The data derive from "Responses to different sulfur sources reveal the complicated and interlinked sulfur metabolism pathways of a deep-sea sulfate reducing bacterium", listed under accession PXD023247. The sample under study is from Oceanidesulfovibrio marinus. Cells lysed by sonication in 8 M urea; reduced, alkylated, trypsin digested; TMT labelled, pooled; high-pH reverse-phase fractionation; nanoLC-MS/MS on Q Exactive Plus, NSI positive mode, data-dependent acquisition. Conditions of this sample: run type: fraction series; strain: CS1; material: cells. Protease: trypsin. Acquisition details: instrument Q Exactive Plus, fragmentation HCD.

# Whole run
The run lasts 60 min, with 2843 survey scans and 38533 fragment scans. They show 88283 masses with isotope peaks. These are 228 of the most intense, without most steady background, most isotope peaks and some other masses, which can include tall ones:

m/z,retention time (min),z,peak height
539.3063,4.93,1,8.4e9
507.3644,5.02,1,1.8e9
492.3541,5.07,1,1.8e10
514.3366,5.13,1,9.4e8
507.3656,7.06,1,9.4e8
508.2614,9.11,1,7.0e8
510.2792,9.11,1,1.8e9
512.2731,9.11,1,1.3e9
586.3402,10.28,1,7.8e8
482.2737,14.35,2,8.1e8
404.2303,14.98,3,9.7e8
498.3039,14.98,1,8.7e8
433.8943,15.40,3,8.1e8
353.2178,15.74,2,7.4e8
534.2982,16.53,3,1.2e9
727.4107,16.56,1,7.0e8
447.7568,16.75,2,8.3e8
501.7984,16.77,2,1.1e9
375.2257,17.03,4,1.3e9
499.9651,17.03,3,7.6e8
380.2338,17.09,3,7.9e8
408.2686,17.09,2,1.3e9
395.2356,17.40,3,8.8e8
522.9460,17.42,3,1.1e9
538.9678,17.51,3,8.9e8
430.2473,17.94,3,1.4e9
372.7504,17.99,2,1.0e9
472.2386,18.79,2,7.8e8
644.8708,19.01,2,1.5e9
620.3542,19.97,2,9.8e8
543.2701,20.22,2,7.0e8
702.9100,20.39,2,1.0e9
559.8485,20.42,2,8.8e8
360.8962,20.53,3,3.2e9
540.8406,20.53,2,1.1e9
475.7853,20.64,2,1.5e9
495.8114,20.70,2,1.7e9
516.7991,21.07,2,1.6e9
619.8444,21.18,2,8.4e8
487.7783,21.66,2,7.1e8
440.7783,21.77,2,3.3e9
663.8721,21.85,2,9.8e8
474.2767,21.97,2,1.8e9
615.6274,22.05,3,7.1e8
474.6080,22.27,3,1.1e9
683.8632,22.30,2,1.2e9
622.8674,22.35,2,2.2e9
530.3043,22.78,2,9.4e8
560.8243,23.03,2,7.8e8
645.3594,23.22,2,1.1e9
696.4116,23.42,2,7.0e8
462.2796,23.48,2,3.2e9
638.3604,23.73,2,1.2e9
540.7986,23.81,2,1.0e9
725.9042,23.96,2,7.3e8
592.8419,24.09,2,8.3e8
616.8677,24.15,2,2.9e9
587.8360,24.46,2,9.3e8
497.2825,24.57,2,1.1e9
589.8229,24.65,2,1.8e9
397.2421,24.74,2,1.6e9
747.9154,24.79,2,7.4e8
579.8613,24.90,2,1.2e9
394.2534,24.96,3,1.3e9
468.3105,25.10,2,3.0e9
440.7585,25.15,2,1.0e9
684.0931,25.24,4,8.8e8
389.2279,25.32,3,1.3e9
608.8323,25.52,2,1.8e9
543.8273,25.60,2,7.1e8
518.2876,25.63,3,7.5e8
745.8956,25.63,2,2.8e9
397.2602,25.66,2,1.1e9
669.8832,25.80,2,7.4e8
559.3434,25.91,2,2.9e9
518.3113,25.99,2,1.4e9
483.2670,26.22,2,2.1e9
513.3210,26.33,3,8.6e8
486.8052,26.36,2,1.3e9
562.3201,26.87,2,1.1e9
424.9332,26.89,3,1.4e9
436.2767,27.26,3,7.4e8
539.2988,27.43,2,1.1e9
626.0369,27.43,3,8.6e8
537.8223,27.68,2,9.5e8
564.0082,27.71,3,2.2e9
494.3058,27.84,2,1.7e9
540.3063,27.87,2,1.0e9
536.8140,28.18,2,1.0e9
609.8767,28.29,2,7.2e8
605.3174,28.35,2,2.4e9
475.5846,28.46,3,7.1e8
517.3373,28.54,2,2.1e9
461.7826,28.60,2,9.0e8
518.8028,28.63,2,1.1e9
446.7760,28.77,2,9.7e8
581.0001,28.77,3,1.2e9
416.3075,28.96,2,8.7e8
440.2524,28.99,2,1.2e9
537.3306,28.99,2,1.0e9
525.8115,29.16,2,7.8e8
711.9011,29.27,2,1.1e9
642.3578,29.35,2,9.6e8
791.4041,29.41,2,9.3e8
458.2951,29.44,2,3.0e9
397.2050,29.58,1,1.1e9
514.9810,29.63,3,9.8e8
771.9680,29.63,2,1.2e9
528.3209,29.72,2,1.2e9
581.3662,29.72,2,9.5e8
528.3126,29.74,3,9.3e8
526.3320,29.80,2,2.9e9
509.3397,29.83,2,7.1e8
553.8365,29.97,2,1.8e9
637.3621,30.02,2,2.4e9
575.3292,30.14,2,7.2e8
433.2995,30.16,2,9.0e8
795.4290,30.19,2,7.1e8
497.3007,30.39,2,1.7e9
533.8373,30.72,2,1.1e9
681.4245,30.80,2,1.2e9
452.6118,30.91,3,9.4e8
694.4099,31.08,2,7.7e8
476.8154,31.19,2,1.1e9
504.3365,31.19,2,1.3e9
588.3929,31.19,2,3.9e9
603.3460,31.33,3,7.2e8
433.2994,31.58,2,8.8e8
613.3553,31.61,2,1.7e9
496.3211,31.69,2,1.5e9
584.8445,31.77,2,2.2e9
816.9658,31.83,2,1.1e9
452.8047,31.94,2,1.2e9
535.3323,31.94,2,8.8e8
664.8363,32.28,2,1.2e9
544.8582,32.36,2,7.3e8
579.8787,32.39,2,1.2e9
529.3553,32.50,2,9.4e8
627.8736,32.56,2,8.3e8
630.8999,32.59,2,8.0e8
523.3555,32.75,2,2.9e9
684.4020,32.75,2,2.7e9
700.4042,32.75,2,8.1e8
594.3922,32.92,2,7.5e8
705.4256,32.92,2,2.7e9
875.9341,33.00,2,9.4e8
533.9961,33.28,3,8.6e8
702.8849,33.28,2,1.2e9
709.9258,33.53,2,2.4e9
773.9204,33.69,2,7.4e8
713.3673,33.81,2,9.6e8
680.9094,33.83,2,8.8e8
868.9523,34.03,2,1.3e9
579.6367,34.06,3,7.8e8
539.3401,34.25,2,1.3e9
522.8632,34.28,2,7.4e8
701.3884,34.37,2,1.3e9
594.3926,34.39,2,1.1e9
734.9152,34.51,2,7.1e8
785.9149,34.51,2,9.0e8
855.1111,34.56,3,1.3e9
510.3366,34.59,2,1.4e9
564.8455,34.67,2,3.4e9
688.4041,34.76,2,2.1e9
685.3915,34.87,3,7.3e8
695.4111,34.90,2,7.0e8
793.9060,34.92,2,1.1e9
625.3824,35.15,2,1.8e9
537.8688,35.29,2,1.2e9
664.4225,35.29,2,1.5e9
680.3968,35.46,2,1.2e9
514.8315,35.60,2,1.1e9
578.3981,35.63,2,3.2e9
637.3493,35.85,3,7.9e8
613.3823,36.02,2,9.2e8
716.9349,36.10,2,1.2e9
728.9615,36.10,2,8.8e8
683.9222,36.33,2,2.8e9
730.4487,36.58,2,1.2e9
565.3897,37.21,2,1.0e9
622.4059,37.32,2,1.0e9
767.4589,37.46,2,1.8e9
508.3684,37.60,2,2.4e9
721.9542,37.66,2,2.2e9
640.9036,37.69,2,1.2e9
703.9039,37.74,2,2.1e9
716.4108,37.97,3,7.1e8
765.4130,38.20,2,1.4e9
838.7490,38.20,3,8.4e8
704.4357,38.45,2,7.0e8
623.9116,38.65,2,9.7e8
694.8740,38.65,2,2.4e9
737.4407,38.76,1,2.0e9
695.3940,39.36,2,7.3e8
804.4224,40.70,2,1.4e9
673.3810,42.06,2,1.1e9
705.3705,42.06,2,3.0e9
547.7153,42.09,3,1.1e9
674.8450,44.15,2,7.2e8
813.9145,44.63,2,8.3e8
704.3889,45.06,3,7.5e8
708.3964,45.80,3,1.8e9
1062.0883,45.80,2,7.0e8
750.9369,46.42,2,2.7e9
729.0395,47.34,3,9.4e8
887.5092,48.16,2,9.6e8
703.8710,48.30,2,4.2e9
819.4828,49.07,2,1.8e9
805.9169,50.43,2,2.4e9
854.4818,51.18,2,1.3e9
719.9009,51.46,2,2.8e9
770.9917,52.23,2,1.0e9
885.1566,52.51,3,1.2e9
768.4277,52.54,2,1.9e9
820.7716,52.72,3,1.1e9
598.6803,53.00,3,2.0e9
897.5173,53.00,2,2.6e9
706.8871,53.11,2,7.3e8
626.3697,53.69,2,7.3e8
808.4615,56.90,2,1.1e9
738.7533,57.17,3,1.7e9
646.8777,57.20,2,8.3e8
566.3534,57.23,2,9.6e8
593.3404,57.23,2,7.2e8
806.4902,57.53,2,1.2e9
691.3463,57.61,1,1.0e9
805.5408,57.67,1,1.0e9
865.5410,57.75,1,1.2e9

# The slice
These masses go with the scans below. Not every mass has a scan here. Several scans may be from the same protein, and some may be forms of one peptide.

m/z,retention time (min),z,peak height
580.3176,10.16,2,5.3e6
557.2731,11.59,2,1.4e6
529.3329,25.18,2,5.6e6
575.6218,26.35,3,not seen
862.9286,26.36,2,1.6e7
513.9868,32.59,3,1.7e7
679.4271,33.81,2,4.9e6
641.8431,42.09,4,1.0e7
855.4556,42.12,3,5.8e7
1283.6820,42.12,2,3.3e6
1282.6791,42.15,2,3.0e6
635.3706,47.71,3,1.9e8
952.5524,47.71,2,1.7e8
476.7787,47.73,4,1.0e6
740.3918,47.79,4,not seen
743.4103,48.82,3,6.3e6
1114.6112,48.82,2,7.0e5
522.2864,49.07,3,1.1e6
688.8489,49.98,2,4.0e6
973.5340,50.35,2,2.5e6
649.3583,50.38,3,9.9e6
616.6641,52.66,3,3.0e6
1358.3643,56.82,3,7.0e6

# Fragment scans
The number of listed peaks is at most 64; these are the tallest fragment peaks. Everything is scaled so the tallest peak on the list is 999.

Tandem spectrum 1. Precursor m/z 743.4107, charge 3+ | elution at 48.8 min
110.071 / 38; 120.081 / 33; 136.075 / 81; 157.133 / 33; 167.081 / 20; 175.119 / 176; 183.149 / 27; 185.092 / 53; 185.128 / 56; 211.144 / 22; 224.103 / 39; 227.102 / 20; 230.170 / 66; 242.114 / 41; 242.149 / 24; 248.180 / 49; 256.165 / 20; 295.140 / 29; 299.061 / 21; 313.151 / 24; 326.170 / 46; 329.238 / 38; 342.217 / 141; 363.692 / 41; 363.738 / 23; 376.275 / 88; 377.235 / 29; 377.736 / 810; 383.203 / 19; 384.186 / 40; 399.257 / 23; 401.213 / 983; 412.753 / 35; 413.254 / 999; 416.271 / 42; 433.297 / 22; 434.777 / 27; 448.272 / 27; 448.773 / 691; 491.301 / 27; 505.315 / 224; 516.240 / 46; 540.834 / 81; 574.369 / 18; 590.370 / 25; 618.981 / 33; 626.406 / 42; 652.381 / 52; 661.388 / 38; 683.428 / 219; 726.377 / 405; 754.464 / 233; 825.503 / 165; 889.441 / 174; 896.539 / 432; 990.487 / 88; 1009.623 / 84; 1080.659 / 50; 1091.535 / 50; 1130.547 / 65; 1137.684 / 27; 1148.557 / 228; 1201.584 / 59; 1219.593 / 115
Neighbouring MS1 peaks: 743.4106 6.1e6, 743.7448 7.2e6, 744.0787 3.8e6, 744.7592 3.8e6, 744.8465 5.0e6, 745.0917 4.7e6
Annotation: y1 +R (175.119), y3 +PE (401.213), y4 +D (516.240), y6 +PI (726.377), y6(2+) (363.692), y7 +Y (889.441), y8 +T (990.487), y9 +T (1091.535), y10 +G (1148.557), y11 +A (1219.593), b1 +[TMT6plex]-V (329.238), b2 +S (416.271), b4 +PL (626.406), b5 +G (683.428), b6 +A (754.464), b7 +A (825.503), b8 +A (896.539), b9 +L (1009.623), b10 +A (1080.659), b11 +G (1137.684), y3-18 (383.203), y3-17 (384.186), y10-18 (1130.547), y11-18 (1201.584), int. AL-28 (157.133), int. SP-18 (167.081), int. PL-28 (183.149), int. SP (185.092), int. AL (185.128), int. PL (211.144), int. PE (227.102), int. LGA (242.149), int. AAL (256.165), int. PID (326.170), imm(Y) (136.075), intact tag (230.170)
ID: [TMT6plex]-VSPLGAAALAGTTYPIDPER (prob. 99%)

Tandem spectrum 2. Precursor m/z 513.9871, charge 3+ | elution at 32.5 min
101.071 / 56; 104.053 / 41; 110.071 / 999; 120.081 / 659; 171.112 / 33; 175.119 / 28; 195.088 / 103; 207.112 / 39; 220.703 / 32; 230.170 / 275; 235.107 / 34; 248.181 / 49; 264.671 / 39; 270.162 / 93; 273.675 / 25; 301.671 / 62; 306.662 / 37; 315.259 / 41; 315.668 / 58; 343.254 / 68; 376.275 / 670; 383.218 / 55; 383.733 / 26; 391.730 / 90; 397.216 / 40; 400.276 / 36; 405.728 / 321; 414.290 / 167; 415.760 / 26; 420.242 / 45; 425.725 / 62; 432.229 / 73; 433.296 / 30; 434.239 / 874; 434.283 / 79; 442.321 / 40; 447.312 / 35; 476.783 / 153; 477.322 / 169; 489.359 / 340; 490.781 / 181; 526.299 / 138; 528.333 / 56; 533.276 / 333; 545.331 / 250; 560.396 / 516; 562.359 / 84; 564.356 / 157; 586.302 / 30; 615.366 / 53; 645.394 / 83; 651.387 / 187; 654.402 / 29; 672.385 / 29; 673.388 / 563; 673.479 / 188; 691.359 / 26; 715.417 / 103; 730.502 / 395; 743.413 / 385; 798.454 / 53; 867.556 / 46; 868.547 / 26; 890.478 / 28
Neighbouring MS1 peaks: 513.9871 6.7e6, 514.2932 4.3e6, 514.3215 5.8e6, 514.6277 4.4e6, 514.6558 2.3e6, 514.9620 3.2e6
Annotation: y1 +K[TMT6plex] (376.275), y2 +I (489.359), y3 +A (560.396), y4 +L (673.479), y5 +G (730.502), y6 +H (867.556), y6(2+) (434.283), b1 +[TMT6plex]-I (343.254), b2 +A (414.290), b3 +M (545.331), b4 +Q (673.388), b5(2+) +H (405.728), b6(2+) +G (434.239), b7(2+) +L (490.781), b8(2+) +A (526.299), b5-17(2+) (397.216), b6-17(2+) (425.725), a1 (315.259), a4 (645.394), int. GL (171.112), int. HG (195.088), imm(Q) (101.071), imm(M) (104.053), imm(H) (110.071), intact tag (230.170)
ID: [TMT6plex]-IAMQHGLAIK[TMT6plex] (prob. 99%)
Probably mixed in: [TMT6plex]-SDTPLFSSTK[TMT6plex]/3 at m/z 514.29, with b2 (432.229), y2 (477.322), b3 (533.276), y3 (564.356), y4 (651.387), b5 (743.413), y5 (798.454), b6 (890.478)

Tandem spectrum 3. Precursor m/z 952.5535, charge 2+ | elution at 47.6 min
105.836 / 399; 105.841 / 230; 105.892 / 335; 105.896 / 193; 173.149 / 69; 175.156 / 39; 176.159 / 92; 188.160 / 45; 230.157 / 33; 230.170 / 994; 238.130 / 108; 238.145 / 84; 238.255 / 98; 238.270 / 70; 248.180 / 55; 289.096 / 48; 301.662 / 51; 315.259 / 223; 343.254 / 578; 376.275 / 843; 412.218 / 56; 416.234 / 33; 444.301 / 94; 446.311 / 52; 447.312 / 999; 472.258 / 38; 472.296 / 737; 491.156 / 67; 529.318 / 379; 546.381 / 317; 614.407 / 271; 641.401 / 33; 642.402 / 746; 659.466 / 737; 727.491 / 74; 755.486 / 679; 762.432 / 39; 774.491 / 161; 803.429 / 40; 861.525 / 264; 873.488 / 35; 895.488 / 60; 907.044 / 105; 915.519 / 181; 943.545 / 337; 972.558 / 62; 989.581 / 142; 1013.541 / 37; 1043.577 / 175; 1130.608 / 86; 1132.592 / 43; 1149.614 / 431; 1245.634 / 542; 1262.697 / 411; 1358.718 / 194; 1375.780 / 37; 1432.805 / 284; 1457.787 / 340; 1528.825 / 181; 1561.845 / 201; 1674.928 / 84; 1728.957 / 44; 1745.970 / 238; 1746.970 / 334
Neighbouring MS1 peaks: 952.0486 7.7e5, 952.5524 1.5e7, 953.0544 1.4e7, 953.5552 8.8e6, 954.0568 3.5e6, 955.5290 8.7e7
Annotation: y1 +K[TMT6plex] (376.275), y2 +A (447.312), y3 +V (546.381), y4 +L (659.466), y5 +D (774.491), y6 +S (861.525), y7 +Q (989.581), y8 +C[Carbamidomethyl] (1149.614), y9 +I (1262.697), y10 +I (1375.780), y11 +G (1432.805), y12 +E (1561.845), b1 +[TMT6plex]-L (343.254), b2 +E (472.296), b3 +G (529.318), b4 +I (642.402), b5 +I (755.486), b6 +C[Carbamidomethyl] (915.519), b7 +Q (1043.577), b8 +S (1130.608), b9 +D (1245.634), b10 +L (1358.718), b11 +V (1457.787), b12 +A (1528.825), y7-17 (972.558), y8-17 (1132.592), a1 (315.259), a2 (444.301), a4 (614.407), a5 (727.491), p-18(2+) (943.545), int. C[Carbamidomethyl]Q (289.096), int. C[Carbamidomethyl]QSD (491.156), intact tag (230.170)
ID: [TMT6plex]-LEGIIC[Carbamidomethyl]QSDLVAK[TMT6plex] (prob. 99%)

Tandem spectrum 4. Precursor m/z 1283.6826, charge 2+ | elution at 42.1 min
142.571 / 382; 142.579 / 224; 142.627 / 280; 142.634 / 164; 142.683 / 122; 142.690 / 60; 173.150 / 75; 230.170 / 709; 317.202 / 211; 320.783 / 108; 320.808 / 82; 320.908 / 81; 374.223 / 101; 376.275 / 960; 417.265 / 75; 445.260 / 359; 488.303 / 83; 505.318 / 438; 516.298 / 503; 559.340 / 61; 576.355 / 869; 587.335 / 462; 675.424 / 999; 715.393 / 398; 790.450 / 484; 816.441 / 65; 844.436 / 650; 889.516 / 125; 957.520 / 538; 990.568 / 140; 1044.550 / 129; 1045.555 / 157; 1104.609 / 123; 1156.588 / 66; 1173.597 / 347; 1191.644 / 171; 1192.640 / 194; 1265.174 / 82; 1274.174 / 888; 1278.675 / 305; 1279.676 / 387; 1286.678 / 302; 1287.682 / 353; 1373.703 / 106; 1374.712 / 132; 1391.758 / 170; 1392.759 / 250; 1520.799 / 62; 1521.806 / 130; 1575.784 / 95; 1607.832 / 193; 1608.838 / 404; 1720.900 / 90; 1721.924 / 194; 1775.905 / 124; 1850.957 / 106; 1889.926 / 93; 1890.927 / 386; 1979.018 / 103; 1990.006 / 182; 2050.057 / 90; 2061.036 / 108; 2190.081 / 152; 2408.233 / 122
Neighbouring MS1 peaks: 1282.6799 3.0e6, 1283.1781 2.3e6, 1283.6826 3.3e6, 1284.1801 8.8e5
Annotation: y1 +K[TMT6plex] (376.275), y2 +E (505.318), y3 +A (576.355), y4 +V (675.424), y5 +D (790.450), y6 +V (889.516), y7 +T (990.568), y8 +N (1104.609), y9 +S (1191.644), y10 +S (1278.675), y11 +L (1391.758), y12 +E (1520.799), y13 +S (1607.832), b1 +[TMT6plex]-S (317.202), b2 +G (374.223), b3 +A (445.260), b4 +A (516.298), b5 +A (587.335), b6 +Q (715.393), b7 +E (844.436), b8 +I (957.520), b9 +S (1044.550), b10 +E (1173.597), b11 +L (1286.678), b12 +S (1373.703), b17 (1889.926), a3 (417.265), a4 (488.303), a5 (559.340), a7 (816.441), p-17(2+) (1274.174), intact tag (230.170), b9 13C (1045.555), y9 13C (1192.640), y10 13C (1279.676), b11 13C (1287.682), b12 13C (1374.712), y11 13C (1392.759), y12 13C (1521.806), y13 13C (1608.838), b17 13C (1890.927)
ID: [TMT6plex]-SGAAAQEISELSSNTVDVAEK[TMT6plex] as its M+2 isotope (prob. 99%)

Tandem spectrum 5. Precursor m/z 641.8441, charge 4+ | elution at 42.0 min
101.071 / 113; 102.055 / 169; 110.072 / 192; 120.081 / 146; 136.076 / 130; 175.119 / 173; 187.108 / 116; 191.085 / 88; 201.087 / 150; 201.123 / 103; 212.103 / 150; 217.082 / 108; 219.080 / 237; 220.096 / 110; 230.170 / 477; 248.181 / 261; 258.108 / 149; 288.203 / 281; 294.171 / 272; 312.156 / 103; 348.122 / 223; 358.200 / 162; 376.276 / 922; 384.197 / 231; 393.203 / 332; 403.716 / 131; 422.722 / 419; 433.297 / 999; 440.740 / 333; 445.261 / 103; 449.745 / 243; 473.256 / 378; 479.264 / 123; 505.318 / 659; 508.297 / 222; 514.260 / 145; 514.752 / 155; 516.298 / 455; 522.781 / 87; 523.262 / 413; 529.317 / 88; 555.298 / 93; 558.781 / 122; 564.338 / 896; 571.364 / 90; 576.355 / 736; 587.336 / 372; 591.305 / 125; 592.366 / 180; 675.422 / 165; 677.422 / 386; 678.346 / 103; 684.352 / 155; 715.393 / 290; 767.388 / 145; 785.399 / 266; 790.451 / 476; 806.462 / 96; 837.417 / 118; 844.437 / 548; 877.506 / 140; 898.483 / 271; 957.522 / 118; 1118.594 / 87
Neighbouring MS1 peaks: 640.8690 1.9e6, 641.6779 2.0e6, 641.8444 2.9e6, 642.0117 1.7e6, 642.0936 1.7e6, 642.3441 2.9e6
Annotation: y1 +K[TMT6plex] (376.276), y2 +E (505.318), y3 +A (576.355), y4 +V (675.422), y5 +D (790.451), b3 +[TMT6plex]-SGA (445.261), b4 +A (516.298), b5 +A (587.336), b6 +Q (715.393), b7 +E (844.437), b8 +I (957.522), imm(Q) (101.071), imm(E) (102.055), intact tag (230.170)
ID: [TMT6plex]-SGAAAQEISELSSNTVDVAEK[TMT6plex] (prob. 99%)

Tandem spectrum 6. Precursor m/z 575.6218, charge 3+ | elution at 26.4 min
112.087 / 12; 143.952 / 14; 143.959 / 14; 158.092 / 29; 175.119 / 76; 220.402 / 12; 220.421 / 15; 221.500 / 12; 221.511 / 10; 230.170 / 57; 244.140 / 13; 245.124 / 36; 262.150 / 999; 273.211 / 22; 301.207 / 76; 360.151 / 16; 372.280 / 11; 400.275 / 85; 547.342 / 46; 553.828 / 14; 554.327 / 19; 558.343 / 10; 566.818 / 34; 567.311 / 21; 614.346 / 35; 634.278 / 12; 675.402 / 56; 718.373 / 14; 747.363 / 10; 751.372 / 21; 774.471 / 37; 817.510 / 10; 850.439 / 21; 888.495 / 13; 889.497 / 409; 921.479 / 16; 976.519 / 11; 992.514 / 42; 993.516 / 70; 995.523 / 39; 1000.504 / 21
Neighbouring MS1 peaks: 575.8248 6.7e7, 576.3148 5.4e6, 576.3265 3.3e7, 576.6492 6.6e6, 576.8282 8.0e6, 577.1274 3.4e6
Annotation: y1 +R (175.119), y5 (634.278), y6 +I (747.363), b3 +[TMT6plex]-TLN (558.343), b4 +C[Carbamidomethyl] (718.373), y1-17 (158.092), imm(R-17) (112.087), intact tag (230.170)
ID: [TMT6plex]-TLNC[Carbamidomethyl]PYIDNETR (prob. 90%)

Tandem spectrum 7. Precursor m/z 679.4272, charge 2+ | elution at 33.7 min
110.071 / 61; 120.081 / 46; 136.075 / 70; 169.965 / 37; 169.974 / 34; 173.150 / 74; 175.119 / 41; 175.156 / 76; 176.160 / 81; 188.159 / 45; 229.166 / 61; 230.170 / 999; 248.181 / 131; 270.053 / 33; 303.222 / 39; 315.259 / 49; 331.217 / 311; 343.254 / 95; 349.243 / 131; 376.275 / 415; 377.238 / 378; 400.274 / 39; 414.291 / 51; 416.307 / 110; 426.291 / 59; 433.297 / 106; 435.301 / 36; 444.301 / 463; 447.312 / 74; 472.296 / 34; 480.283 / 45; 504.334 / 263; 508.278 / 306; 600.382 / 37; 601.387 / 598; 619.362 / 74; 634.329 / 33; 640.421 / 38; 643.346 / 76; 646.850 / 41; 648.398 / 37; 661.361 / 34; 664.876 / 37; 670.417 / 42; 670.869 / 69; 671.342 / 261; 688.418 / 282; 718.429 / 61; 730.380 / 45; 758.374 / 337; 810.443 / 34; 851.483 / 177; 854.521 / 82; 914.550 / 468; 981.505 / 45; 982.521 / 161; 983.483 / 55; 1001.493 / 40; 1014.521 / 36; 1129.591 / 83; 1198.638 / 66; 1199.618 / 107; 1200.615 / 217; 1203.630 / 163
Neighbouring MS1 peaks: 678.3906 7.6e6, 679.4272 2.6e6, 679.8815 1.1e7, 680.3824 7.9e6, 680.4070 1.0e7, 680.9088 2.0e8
Annotation: y1 +K[TMT6plex] (376.275), y2 +G (433.297), y3 +A (504.334), y4 +D (619.362), y5 +V (718.429), y7 +PV (914.550), b1 +[TMT6plex]-T (331.217), b2 +I (444.301), b4 +PV (640.421), b6 +VD (854.521), b2-18 (426.291), a1 (303.222), a2 (416.307), p-18(2+) (670.417), intact tag (230.170)
ID: [TMT6plex]-TIPVVDAGK[TMT6plex] (prob. 99%)

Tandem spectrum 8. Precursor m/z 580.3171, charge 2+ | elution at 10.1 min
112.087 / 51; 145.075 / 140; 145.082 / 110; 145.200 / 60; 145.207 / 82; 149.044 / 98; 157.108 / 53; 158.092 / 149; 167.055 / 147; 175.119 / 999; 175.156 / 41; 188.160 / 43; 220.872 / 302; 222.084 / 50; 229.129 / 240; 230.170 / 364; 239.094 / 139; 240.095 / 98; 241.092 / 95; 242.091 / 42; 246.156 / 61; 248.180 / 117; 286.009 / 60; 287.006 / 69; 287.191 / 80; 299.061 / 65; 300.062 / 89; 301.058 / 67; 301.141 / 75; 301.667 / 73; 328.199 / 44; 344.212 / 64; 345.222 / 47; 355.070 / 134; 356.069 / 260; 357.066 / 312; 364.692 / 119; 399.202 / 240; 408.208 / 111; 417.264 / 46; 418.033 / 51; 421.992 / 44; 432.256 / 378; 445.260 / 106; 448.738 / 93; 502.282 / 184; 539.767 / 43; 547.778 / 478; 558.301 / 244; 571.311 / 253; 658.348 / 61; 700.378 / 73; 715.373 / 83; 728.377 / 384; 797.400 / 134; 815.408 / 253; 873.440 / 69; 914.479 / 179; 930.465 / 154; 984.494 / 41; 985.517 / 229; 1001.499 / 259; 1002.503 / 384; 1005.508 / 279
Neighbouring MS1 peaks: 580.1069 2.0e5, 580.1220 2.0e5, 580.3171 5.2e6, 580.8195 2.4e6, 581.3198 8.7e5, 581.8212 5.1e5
Annotation: y1 +R (175.119), y2 +A (246.156), y3 +V (345.222), y4 +S (432.256), y6 +PE (658.348), y7 +G (715.373), y9 +GT (873.440), b1 +[TMT6plex]-G (287.191), b2 +G (344.212), b3 +T (445.260), b4 +G (502.282), b6 +PE (728.377), b7 +S (815.408), b8 +V (914.479), b9 +A (985.517), y1-18 (157.108), y1-17 (158.092), y2-17 (229.129), y3-17 (328.199), b7-18 (797.400), a3 (417.264), a6 (700.378), p-18(2+) (571.311), imm(R-17) (112.087), intact tag (230.170)
ID: [TMT6plex]-GGTGPESVAR (prob. 99%)

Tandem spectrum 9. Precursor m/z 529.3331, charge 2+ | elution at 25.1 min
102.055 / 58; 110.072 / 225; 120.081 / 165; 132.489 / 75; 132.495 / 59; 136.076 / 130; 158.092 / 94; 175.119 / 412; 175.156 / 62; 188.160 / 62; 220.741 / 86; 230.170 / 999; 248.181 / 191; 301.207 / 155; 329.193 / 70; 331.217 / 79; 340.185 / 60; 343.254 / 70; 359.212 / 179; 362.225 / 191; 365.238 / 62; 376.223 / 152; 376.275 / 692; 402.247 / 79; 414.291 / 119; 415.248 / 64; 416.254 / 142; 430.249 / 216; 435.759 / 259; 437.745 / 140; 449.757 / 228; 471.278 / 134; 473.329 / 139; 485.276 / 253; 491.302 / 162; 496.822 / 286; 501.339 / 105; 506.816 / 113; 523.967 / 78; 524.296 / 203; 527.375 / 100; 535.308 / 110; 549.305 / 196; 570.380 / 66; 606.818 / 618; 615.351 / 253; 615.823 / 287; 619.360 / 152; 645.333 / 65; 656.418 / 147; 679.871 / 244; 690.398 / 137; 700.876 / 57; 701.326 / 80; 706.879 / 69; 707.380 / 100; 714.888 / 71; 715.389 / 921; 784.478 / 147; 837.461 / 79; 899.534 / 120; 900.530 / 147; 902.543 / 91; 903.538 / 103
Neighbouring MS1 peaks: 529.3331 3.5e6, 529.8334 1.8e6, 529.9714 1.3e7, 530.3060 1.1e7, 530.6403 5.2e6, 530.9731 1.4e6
Annotation: y1 +R (175.119), y3 +QV (402.247), b1 +[TMT6plex]-A (301.207), b2 +I (414.291), b3 +I (527.375), b4 +E (656.418), b5 +Q (784.478), y1-17 (158.092), imm(E) (102.055), intact tag (230.170)
ID: [TMT6plex]-AIIEQVR (prob. 90%)

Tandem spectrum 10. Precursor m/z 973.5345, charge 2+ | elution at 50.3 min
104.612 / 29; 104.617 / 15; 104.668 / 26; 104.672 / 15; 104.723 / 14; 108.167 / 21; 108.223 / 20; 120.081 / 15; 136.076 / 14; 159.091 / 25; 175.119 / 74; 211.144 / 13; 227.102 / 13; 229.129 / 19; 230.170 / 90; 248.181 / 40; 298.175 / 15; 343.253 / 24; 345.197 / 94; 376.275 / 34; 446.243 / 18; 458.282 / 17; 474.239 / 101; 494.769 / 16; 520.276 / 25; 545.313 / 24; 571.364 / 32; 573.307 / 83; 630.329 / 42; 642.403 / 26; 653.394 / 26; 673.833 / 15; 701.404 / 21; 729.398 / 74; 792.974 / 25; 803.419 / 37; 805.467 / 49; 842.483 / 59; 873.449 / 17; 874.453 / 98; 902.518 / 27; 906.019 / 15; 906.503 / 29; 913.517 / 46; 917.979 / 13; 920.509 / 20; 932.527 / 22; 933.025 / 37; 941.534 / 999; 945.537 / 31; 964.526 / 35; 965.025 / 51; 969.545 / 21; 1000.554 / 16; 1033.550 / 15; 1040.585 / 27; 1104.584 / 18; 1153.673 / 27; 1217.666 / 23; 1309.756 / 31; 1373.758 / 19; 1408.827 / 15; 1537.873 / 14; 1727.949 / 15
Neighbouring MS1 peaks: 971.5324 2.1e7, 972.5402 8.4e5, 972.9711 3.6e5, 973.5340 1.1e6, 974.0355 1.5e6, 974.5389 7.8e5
Annotation: y1 +R (175.119), y9 (1033.550), y10 +A (1104.584), y11 +L (1217.666), y13 +GV (1373.758), b1 +[TMT6plex]-D (345.197), b2 +E (474.239), b3 +V (573.307), b4 +G (630.329), b5 +V (729.398), b6 +L (842.483), b7 +A (913.517), b8 +S (1000.554), y9-64 (969.545), y10-64 (1040.585), y11-64 (1153.673), y13-64 (1309.756), y14-64 (1408.827), y15-64 (1537.873), a2 (446.243), a3 (545.313), a5 (701.404), p-64(2+) (941.534), p-18(2+) (964.526), p-17(2+) (965.025), intact tag (230.170)
ID: [TMT6plex]-DEVGVLASALNNM[Oxidation]VLR (prob. 99%)

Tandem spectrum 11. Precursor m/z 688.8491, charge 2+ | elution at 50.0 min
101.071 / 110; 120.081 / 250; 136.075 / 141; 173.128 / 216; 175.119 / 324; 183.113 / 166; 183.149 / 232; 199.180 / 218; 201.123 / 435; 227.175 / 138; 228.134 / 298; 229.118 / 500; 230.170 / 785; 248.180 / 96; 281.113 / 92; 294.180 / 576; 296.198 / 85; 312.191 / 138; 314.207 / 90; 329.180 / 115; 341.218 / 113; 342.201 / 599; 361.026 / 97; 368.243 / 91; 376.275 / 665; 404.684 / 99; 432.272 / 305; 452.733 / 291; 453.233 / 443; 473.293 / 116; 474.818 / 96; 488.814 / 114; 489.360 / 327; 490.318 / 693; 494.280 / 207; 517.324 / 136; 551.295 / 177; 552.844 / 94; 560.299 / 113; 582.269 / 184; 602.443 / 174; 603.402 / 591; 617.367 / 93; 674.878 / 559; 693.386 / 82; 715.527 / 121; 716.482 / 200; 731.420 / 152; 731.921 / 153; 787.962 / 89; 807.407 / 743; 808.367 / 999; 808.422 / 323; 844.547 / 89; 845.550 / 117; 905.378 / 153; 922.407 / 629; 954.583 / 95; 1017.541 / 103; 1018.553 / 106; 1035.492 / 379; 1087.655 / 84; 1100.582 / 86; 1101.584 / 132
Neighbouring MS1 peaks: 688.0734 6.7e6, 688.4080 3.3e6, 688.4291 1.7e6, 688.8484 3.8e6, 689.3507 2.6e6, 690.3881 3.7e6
Annotation: y1 +R (175.119), y4 +EFM (582.269), y6 +PE (808.367), y6(2+) (404.684), y7 +N (922.407), y8 +L (1035.492), b2 +LD (229.118), b3 +I (342.201), y7-17 (905.378), a2 (201.123), a3 (314.207), int. ILN (341.218), imm(F) (120.081)
ID: LDILNPEEFMR (prob. 99%)

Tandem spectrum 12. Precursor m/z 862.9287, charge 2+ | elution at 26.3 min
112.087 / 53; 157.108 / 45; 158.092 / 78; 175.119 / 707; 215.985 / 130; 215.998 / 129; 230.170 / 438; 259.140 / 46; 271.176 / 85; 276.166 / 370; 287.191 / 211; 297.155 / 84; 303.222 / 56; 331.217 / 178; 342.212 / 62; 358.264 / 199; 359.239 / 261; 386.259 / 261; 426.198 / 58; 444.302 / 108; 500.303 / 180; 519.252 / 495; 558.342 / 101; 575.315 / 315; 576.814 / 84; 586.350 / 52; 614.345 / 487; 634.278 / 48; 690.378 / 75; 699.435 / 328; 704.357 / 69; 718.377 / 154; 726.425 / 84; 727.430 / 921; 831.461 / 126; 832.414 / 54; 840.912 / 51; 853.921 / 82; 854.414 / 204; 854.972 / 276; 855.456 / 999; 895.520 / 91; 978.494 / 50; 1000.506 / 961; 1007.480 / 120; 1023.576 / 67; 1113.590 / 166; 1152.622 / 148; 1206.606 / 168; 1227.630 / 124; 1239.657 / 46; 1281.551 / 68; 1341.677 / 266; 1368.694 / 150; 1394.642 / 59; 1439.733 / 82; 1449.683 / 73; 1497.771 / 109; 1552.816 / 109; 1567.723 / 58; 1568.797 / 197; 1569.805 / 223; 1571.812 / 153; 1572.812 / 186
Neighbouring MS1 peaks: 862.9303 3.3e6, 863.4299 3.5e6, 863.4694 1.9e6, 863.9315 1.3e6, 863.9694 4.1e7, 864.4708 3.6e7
The same neutral mass as scan 6, at another charge and at about the same time. Recurring here: that scan's b3, b4, y1 and y5.
Annotation: y1 +R (175.119), y2 +T (276.166), y4 +NE (519.252), y5 +D (634.278), y8 +PYI (1007.480), y10 +NC[Carbamidomethyl] (1281.551), y11 +L (1394.642), b1 +[TMT6plex]-T (331.217), b2 +L (444.302), b3 +N (558.342), b4 +C[Carbamidomethyl] (718.377), b6 +PY (978.494), b8 +ID (1206.606), b10 +NE (1449.683), y1-18 (157.108), y1-17 (158.092), y2-17 (259.140), a1 (303.222), a4 (690.378), p-18(2+) (853.921), p-17(2+) (854.414), imm(R-17) (112.087), intact tag (230.170)
ID: [TMT6plex]-TLNC[Carbamidomethyl]PYIDNETR (prob. 99%)

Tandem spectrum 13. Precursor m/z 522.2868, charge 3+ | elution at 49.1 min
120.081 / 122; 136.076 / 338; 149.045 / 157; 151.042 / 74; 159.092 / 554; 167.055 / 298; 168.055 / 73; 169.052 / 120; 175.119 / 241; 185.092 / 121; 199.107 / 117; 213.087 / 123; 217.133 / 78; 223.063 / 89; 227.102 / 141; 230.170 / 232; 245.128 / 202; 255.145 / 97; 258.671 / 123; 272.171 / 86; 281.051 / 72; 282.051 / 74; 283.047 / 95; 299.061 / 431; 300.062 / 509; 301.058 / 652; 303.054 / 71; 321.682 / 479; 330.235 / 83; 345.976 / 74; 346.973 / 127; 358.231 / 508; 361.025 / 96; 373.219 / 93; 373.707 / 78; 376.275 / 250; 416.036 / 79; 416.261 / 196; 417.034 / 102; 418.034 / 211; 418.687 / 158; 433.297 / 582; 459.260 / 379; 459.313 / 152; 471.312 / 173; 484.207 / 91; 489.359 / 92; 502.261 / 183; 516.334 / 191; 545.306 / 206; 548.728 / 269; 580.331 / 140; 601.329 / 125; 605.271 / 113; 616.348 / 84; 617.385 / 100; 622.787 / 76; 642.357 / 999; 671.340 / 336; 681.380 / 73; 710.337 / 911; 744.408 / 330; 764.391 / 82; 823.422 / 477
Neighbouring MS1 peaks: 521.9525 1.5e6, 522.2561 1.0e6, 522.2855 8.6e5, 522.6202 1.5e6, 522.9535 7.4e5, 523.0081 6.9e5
Annotation: y1 +R (175.119), y3 +IQ (416.261), y4 +E (545.306), y5 +P (642.357), y5(2+) (321.682), b4 (710.337), b5 +L (823.422), imm(F) (120.081), intact tag (230.170)
ID: [TMT6plex]-MFSDLVPEIQR as its M+1 isotope (prob. 99%)

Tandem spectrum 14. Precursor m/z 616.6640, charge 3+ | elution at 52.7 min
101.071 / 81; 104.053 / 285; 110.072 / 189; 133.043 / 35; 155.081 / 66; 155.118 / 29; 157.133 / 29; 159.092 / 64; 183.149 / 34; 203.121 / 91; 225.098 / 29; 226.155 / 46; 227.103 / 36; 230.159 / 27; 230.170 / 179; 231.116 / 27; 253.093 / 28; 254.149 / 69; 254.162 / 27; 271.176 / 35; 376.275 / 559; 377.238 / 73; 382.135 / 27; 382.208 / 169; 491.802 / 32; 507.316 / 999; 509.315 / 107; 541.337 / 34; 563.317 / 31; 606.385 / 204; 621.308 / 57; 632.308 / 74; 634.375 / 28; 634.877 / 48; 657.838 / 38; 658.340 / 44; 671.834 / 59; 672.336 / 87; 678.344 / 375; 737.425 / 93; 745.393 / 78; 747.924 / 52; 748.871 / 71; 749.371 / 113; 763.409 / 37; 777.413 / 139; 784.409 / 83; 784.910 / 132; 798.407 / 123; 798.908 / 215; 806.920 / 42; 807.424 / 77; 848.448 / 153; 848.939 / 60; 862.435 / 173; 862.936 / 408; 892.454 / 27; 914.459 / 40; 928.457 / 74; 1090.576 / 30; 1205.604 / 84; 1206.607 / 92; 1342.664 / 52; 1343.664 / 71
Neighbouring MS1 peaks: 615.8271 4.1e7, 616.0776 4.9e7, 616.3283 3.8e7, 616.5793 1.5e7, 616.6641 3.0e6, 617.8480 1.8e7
Annotation: y7 (763.409), y7(2+) (382.208), y8 +E (892.454), b4 (632.308), b5 +L (745.393), intact tag (230.170)
ID: [TMT6plex]-ATDDLPLEGFEALAR as its M+1 isotope (prob. 25%)

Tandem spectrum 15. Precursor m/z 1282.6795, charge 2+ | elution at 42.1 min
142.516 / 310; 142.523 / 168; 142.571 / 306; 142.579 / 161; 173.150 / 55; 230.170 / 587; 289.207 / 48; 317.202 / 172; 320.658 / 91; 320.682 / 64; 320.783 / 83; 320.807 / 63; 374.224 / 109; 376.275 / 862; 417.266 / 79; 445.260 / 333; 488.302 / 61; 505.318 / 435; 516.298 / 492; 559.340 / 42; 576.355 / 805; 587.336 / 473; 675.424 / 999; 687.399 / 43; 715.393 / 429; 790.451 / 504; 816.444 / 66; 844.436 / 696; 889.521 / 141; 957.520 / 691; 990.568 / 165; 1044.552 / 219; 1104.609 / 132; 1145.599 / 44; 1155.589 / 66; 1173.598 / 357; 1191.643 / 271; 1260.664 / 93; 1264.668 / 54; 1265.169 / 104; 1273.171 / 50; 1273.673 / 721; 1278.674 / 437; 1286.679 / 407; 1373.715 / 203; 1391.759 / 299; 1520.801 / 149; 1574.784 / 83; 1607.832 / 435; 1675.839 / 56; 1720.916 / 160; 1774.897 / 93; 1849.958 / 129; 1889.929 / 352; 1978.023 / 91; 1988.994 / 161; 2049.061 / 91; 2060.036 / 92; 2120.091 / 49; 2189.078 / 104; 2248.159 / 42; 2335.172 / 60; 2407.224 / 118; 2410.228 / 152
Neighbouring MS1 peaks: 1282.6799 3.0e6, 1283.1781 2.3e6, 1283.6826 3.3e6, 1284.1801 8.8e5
Same neutral mass as scan 5, at another charge and at about the same time. The peaks in common include scan 5's b6, b7, b8, y1, y2, y3, y4 and y5.
Annotation: y1 +K[TMT6plex] (376.275), y2 +E (505.318), y3 +A (576.355), y4 +V (675.424), y5 +D (790.451), y6 +V (889.521), y7 +T (990.568), y8 +N (1104.609), y9 +S (1191.643), y10 +S (1278.674), y11 +L (1391.759), y12 +E (1520.801), y13 +S (1607.832), y14 +I (1720.916), y15 +E (1849.958), y16 +Q (1978.023), y17 +A (2049.061), y18 +A (2120.091), y20 +GA (2248.159), b1 +[TMT6plex]-S (317.202), b2 +G (374.224), b3 +A (445.260), b4 +A (516.298), b5 +A (587.336), b6 +Q (715.393), b7 +E (844.436), b8 +I (957.520), b9 +S (1044.552), b10 +E (1173.598), b11 +L (1286.679), b12 +S (1373.715), b14 +SN (1574.784), b15 +T (1675.839), b16 +V (1774.897), b17 +D (1889.929), b18 +V (1988.994), b19 +A (2060.036), b20 +E (2189.078), y10-18 (1260.664), b10-18 (1155.589), a1 (289.207), a3 (417.266), a4 (488.302), a5 (559.340), a6 (687.399), a7 (816.444), a10 (1145.599), p-18(2+) (1273.673), intact tag (230.170)
ID: [TMT6plex]-SGAAAQEISELSSNTVDVAEK[TMT6plex] (prob. 99%)

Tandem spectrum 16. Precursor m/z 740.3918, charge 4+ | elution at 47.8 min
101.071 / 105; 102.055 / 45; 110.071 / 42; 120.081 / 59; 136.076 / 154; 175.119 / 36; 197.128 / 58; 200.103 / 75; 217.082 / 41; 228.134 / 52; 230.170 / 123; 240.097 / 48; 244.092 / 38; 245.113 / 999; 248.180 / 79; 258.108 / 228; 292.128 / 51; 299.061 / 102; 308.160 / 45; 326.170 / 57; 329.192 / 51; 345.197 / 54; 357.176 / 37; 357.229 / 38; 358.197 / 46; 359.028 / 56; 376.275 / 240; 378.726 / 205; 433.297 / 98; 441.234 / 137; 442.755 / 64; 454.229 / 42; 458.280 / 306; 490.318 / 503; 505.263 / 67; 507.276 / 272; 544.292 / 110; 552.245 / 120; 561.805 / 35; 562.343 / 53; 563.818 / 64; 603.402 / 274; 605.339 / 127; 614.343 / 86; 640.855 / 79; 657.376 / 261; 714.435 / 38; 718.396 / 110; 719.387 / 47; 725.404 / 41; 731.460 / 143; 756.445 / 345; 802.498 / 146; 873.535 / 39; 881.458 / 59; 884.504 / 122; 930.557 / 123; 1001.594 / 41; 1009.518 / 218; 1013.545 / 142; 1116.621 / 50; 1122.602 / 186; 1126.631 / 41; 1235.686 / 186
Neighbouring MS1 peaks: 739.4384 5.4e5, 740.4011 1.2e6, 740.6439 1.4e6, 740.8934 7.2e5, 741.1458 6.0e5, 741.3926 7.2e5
Annotation: y1 +K[TMT6plex] (376.275), y2 +N (490.318), y3 +I (603.402), y4 +Q (731.460), y5 +A (802.498), y6 +A (873.535), y7 +G (930.557), y8 +A (1001.594), y9 +D (1116.621), b1 +[TMT6plex]-N[Deamidated] (345.197), b3 +AQ (544.292), b4 +L (657.376), b5 +V (756.445), b6 +Q (884.504), b7 +E (1013.545), b8 +I (1126.631), y4-17 (714.435), int. AGA (200.103), int. DAG (244.092), int. VQE (357.176), imm(Q) (101.071), imm(E) (102.055), intact tag (230.170)
ID: [TMT6plex]-N[Deamidated]AQLVQEITAASEEQDAGAAQINK[TMT6plex] (prob. 98%)

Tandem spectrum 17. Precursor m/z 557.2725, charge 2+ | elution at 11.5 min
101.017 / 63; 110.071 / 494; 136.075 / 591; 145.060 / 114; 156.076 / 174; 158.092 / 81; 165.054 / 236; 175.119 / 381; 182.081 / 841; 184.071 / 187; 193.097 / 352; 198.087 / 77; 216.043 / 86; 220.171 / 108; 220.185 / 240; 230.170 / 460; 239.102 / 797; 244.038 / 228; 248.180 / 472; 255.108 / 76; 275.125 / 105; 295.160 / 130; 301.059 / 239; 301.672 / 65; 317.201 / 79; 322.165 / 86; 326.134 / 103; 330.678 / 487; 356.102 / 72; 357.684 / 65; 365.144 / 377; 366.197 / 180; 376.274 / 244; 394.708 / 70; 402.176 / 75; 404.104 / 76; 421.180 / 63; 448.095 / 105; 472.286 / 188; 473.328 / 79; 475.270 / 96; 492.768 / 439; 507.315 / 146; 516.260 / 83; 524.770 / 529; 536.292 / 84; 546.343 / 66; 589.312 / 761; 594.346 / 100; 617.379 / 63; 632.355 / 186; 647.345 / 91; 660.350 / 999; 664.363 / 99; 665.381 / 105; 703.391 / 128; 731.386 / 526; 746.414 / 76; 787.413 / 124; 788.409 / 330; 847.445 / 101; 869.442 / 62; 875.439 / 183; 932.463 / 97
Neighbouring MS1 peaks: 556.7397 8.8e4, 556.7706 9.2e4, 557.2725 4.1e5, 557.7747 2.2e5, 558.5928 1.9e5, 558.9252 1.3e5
Annotation: y1 +Y (182.081), y2 +G (239.102), y3 +S (326.134), b1 +[TMT6plex]-S (317.201), b3 +TG (475.270), b4 +N (589.312), b5 +A (660.350), b6 +A (731.386), b7 +G (788.409), b8 +S (875.439), b9 +G (932.463), y4-18 (365.144), a5 (632.355), a6 (703.391), a8 (847.445), int. GS (145.060), imm(Y) (136.075), intact tag (230.170)
ID: [TMT6plex]-STGNAAGSGY (prob. 99%)

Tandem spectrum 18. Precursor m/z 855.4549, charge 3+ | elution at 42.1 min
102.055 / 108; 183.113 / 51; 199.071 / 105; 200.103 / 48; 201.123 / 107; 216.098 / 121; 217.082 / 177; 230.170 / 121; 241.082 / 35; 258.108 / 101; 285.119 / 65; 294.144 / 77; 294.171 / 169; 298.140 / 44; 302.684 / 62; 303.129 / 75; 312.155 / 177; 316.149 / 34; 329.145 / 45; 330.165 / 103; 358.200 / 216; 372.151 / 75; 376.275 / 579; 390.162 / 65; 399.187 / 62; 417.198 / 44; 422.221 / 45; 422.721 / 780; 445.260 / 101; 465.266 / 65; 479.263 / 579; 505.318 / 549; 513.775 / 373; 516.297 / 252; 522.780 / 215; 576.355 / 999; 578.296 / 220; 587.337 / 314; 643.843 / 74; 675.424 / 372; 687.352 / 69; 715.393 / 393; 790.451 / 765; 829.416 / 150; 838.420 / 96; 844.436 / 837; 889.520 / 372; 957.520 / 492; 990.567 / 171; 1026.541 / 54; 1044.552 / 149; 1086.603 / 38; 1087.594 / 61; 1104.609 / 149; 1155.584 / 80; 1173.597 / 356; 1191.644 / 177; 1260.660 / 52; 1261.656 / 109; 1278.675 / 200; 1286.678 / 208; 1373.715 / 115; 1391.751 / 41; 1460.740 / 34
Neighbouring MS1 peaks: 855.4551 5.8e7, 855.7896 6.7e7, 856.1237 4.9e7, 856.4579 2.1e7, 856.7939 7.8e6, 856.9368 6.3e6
Same neutral mass as scan 15, in a different charge state and at about the same time. Shared peaks include scan 15's y4, y5, y6, y7, y8, y9, y10 and y11.
Annotation: y1 +K[TMT6plex] (376.275), y2 +E (505.318), y3 +A (576.355), y4 +V (675.424), y5 +D (790.451), y6 +V (889.520), y7 +T (990.567), y8 +N (1104.609), y9 +S (1191.644), y10 +S (1278.675), y11 +L (1391.751), b3 +[TMT6plex]-SGA (445.260), b4 +A (516.297), b5 +A (587.337), b6 +Q (715.393), b7 +E (844.436), b8 +I (957.520), b9 +S (1044.552), b10 +E (1173.597), b11 +L (1286.678), b12 +S (1373.715), b13 +S (1460.740), y8-18 (1086.603), y10-18 (1260.660), y10-17 (1261.656), b9-18 (1026.541), b10-18 (1155.584), int. IS-18 (183.113), int. SE-18 (199.071), int. AQ (200.103), int. IS (201.123), int. NT (216.098), int. SE (217.082), int. QE (258.108), int. SNT-18 (285.119), int. TVD-18 (298.140), int. SNT (303.129), int. EIS-18 (312.155), int. TVD (316.149), int. AQE (329.145), int. EIS (330.165), int. SSNT (390.162), int. SELS (417.198), imm(E) (102.055), intact tag (230.170)
ID: [TMT6plex]-SGAAAQEISELSSNTVDVAEK[TMT6plex] (prob. 99%)

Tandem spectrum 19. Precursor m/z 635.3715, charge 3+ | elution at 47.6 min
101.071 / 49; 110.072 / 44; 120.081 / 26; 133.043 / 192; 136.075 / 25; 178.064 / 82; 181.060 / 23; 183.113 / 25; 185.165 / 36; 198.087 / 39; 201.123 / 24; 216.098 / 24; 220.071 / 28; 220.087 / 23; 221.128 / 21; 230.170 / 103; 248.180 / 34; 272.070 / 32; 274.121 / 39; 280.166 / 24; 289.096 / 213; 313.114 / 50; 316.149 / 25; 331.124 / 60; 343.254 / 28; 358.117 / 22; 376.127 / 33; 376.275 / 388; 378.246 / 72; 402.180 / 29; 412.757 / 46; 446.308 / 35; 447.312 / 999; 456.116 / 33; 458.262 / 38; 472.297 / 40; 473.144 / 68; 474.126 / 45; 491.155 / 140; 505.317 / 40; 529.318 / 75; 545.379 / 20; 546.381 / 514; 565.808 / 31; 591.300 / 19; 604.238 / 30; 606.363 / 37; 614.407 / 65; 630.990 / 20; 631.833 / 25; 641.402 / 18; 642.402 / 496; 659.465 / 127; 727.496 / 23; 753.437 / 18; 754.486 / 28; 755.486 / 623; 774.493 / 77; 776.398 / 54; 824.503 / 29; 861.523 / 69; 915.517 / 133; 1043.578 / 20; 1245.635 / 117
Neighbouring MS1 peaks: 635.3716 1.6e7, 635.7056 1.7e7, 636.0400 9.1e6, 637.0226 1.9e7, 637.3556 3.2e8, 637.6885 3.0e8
The same neutral mass as scan 3, at another charge and at about the same time. The peaks in common include that scan's b7, b9, y1, y2, y3, y4, y5 and y6.
Annotation: y1 +K[TMT6plex] (376.275), y2 +A (447.312), y3 +V (546.381), y4 +L (659.465), y5 +D (774.493), y6 +S (861.523), b1 +[TMT6plex]-L (343.254), b2 +E (472.297), b3 +G (529.318), b4 +I (642.402), b5 +I (755.486), b6 +C[Carbamidomethyl] (915.517), b7 +Q (1043.578), b9 +SD (1245.635), a4 (614.407), a5 (727.496), int. QS-18 (198.087), int. QS (216.098), int. IC[Carbamidomethyl] (274.121), int. C[Carbamidomethyl]Q (289.096), int. QSD-18 (313.114), int. SDL (316.149), int. QSD (331.124), int. C[Carbamidomethyl]QS-18 (358.117), int. C[Carbamidomethyl]QS (376.127), int. IC[Carbamidomethyl]Q (402.180), int. C[Carbamidomethyl]QSD (491.155), imm(Q) (101.071), imm(C(cam)) (133.043), intact tag (230.170)
ID: [TMT6plex]-LEGIIC[Carbamidomethyl]QSDLVAK[TMT6plex] (prob. 99%)

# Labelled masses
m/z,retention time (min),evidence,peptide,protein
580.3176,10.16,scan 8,[TMT6plex]-GGTGPESVAR,argH
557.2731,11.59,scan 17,[TMT6plex]-STGNAAGSGY,HAMP domain-containing protein (A0ABX6NFI5)
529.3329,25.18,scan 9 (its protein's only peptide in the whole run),[TMT6plex]-AIIEQVR,Glutamine--scyllo-inositol aminotransferase (A0A6P1ZIA0) (rests on one peptide)
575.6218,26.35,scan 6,[TMT6plex]-TLNC[Carbamidomethyl]PYIDNETR,HAMP domain-containing protein (A0ABX6NFI5)
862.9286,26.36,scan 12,[TMT6plex]-TLNC[Carbamidomethyl]PYIDNETR,HAMP domain-containing protein (A0ABX6NFI5)
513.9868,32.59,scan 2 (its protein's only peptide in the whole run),[TMT6plex]-IAMQHGLAIK[TMT6plex],PTS mannose/fructose/sorbose transporter subunit IIB (A0A6P1ZC71) (rests on one peptide)
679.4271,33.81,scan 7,[TMT6plex]-TIPVVDAGK[TMT6plex],CBS domain-containing protein (A0A6P1ZIB9)
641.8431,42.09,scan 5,[TMT6plex]-SGAAAQEISELSSNTVDVAEK[TMT6plex],HAMP domain-containing protein (A0ABX6NFI5)
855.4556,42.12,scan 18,[TMT6plex]-SGAAAQEISELSSNTVDVAEK[TMT6plex],HAMP domain-containing protein (A0ABX6NFI5)
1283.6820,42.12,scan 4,[TMT6plex]-SGAAAQEISELSSNTVDVAEK[TMT6plex] as its M+2 isotope,HAMP domain-containing protein (A0ABX6NFI5)
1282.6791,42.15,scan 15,[TMT6plex]-SGAAAQEISELSSNTVDVAEK[TMT6plex],HAMP domain-containing protein (A0ABX6NFI5)
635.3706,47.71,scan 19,[TMT6plex]-LEGIIC[Carbamidomethyl]QSDLVAK[TMT6plex],CBS domain-containing protein (A0A6P1ZIB9)
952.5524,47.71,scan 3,[TMT6plex]-LEGIIC[Carbamidomethyl]QSDLVAK[TMT6plex],CBS domain-containing protein (A0A6P1ZIB9)
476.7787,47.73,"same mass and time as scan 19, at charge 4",[TMT6plex]-LEGIIC[Carbamidomethyl]QSDLVAK[TMT6plex],CBS domain-containing protein (A0A6P1ZIB9)
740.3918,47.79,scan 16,[TMT6plex]-N[Deamidated]AQLVQEITAASEEQDAGAAQINK[TMT6plex],HAMP domain-containing protein (A0ABX6NFI5)
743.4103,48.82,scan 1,[TMT6plex]-VSPLGAAALAGTTYPIDPER,argH
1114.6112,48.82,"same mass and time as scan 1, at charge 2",[TMT6plex]-VSPLGAAALAGTTYPIDPER,argH
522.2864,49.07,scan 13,[TMT6plex]-MFSDLVPEIQR as its M+1 isotope,HAMP domain-containing protein (A0ABX6NFI5)
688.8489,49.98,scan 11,LDILNPEEFMR,HAMP domain-containing protein (A0ABX6NFI5)
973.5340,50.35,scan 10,[TMT6plex]-DEVGVLASALNNM[Oxidation]VLR,HAMP domain-containing protein (A0ABX6NFI5)
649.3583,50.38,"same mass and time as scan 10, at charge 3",[TMT6plex]-DEVGVLASALNNM[Oxidation]VLR,HAMP domain-containing protein (A0ABX6NFI5)
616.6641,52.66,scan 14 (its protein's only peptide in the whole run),[TMT6plex]-ATDDLPLEGFEALAR as its M+1 isotope (only a guess),"Uncharacterized protein (A0A6P1ZC89), if the peptide is right (rests on one peptide)"
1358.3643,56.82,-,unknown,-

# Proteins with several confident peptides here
- Scans 1 and 8: 2 peptides of Argininosuccinate lyase (argH, A0ABX6NEH3). These scans cover residues 196-215 and 442-451 of its 464 residues.
- Scans 3, 7 and 19: 2 peptides of CBS domain-containing protein (DQK91_06750, A0A6P1ZIB9). These scans cover residues 45-57 and 125-133 of its 155 residues.
- Scans 4, 5, 6, 10, 11, 12, 13, 15, 16, 17 and 18: 7 peptides of HAMP domain-containing protein (E8L03_10470, A0ABX6NFI5). These scans cover residues 69-80, 141-151, 370-385, 526-546, 550-584 and 659-668 of its 685 residues.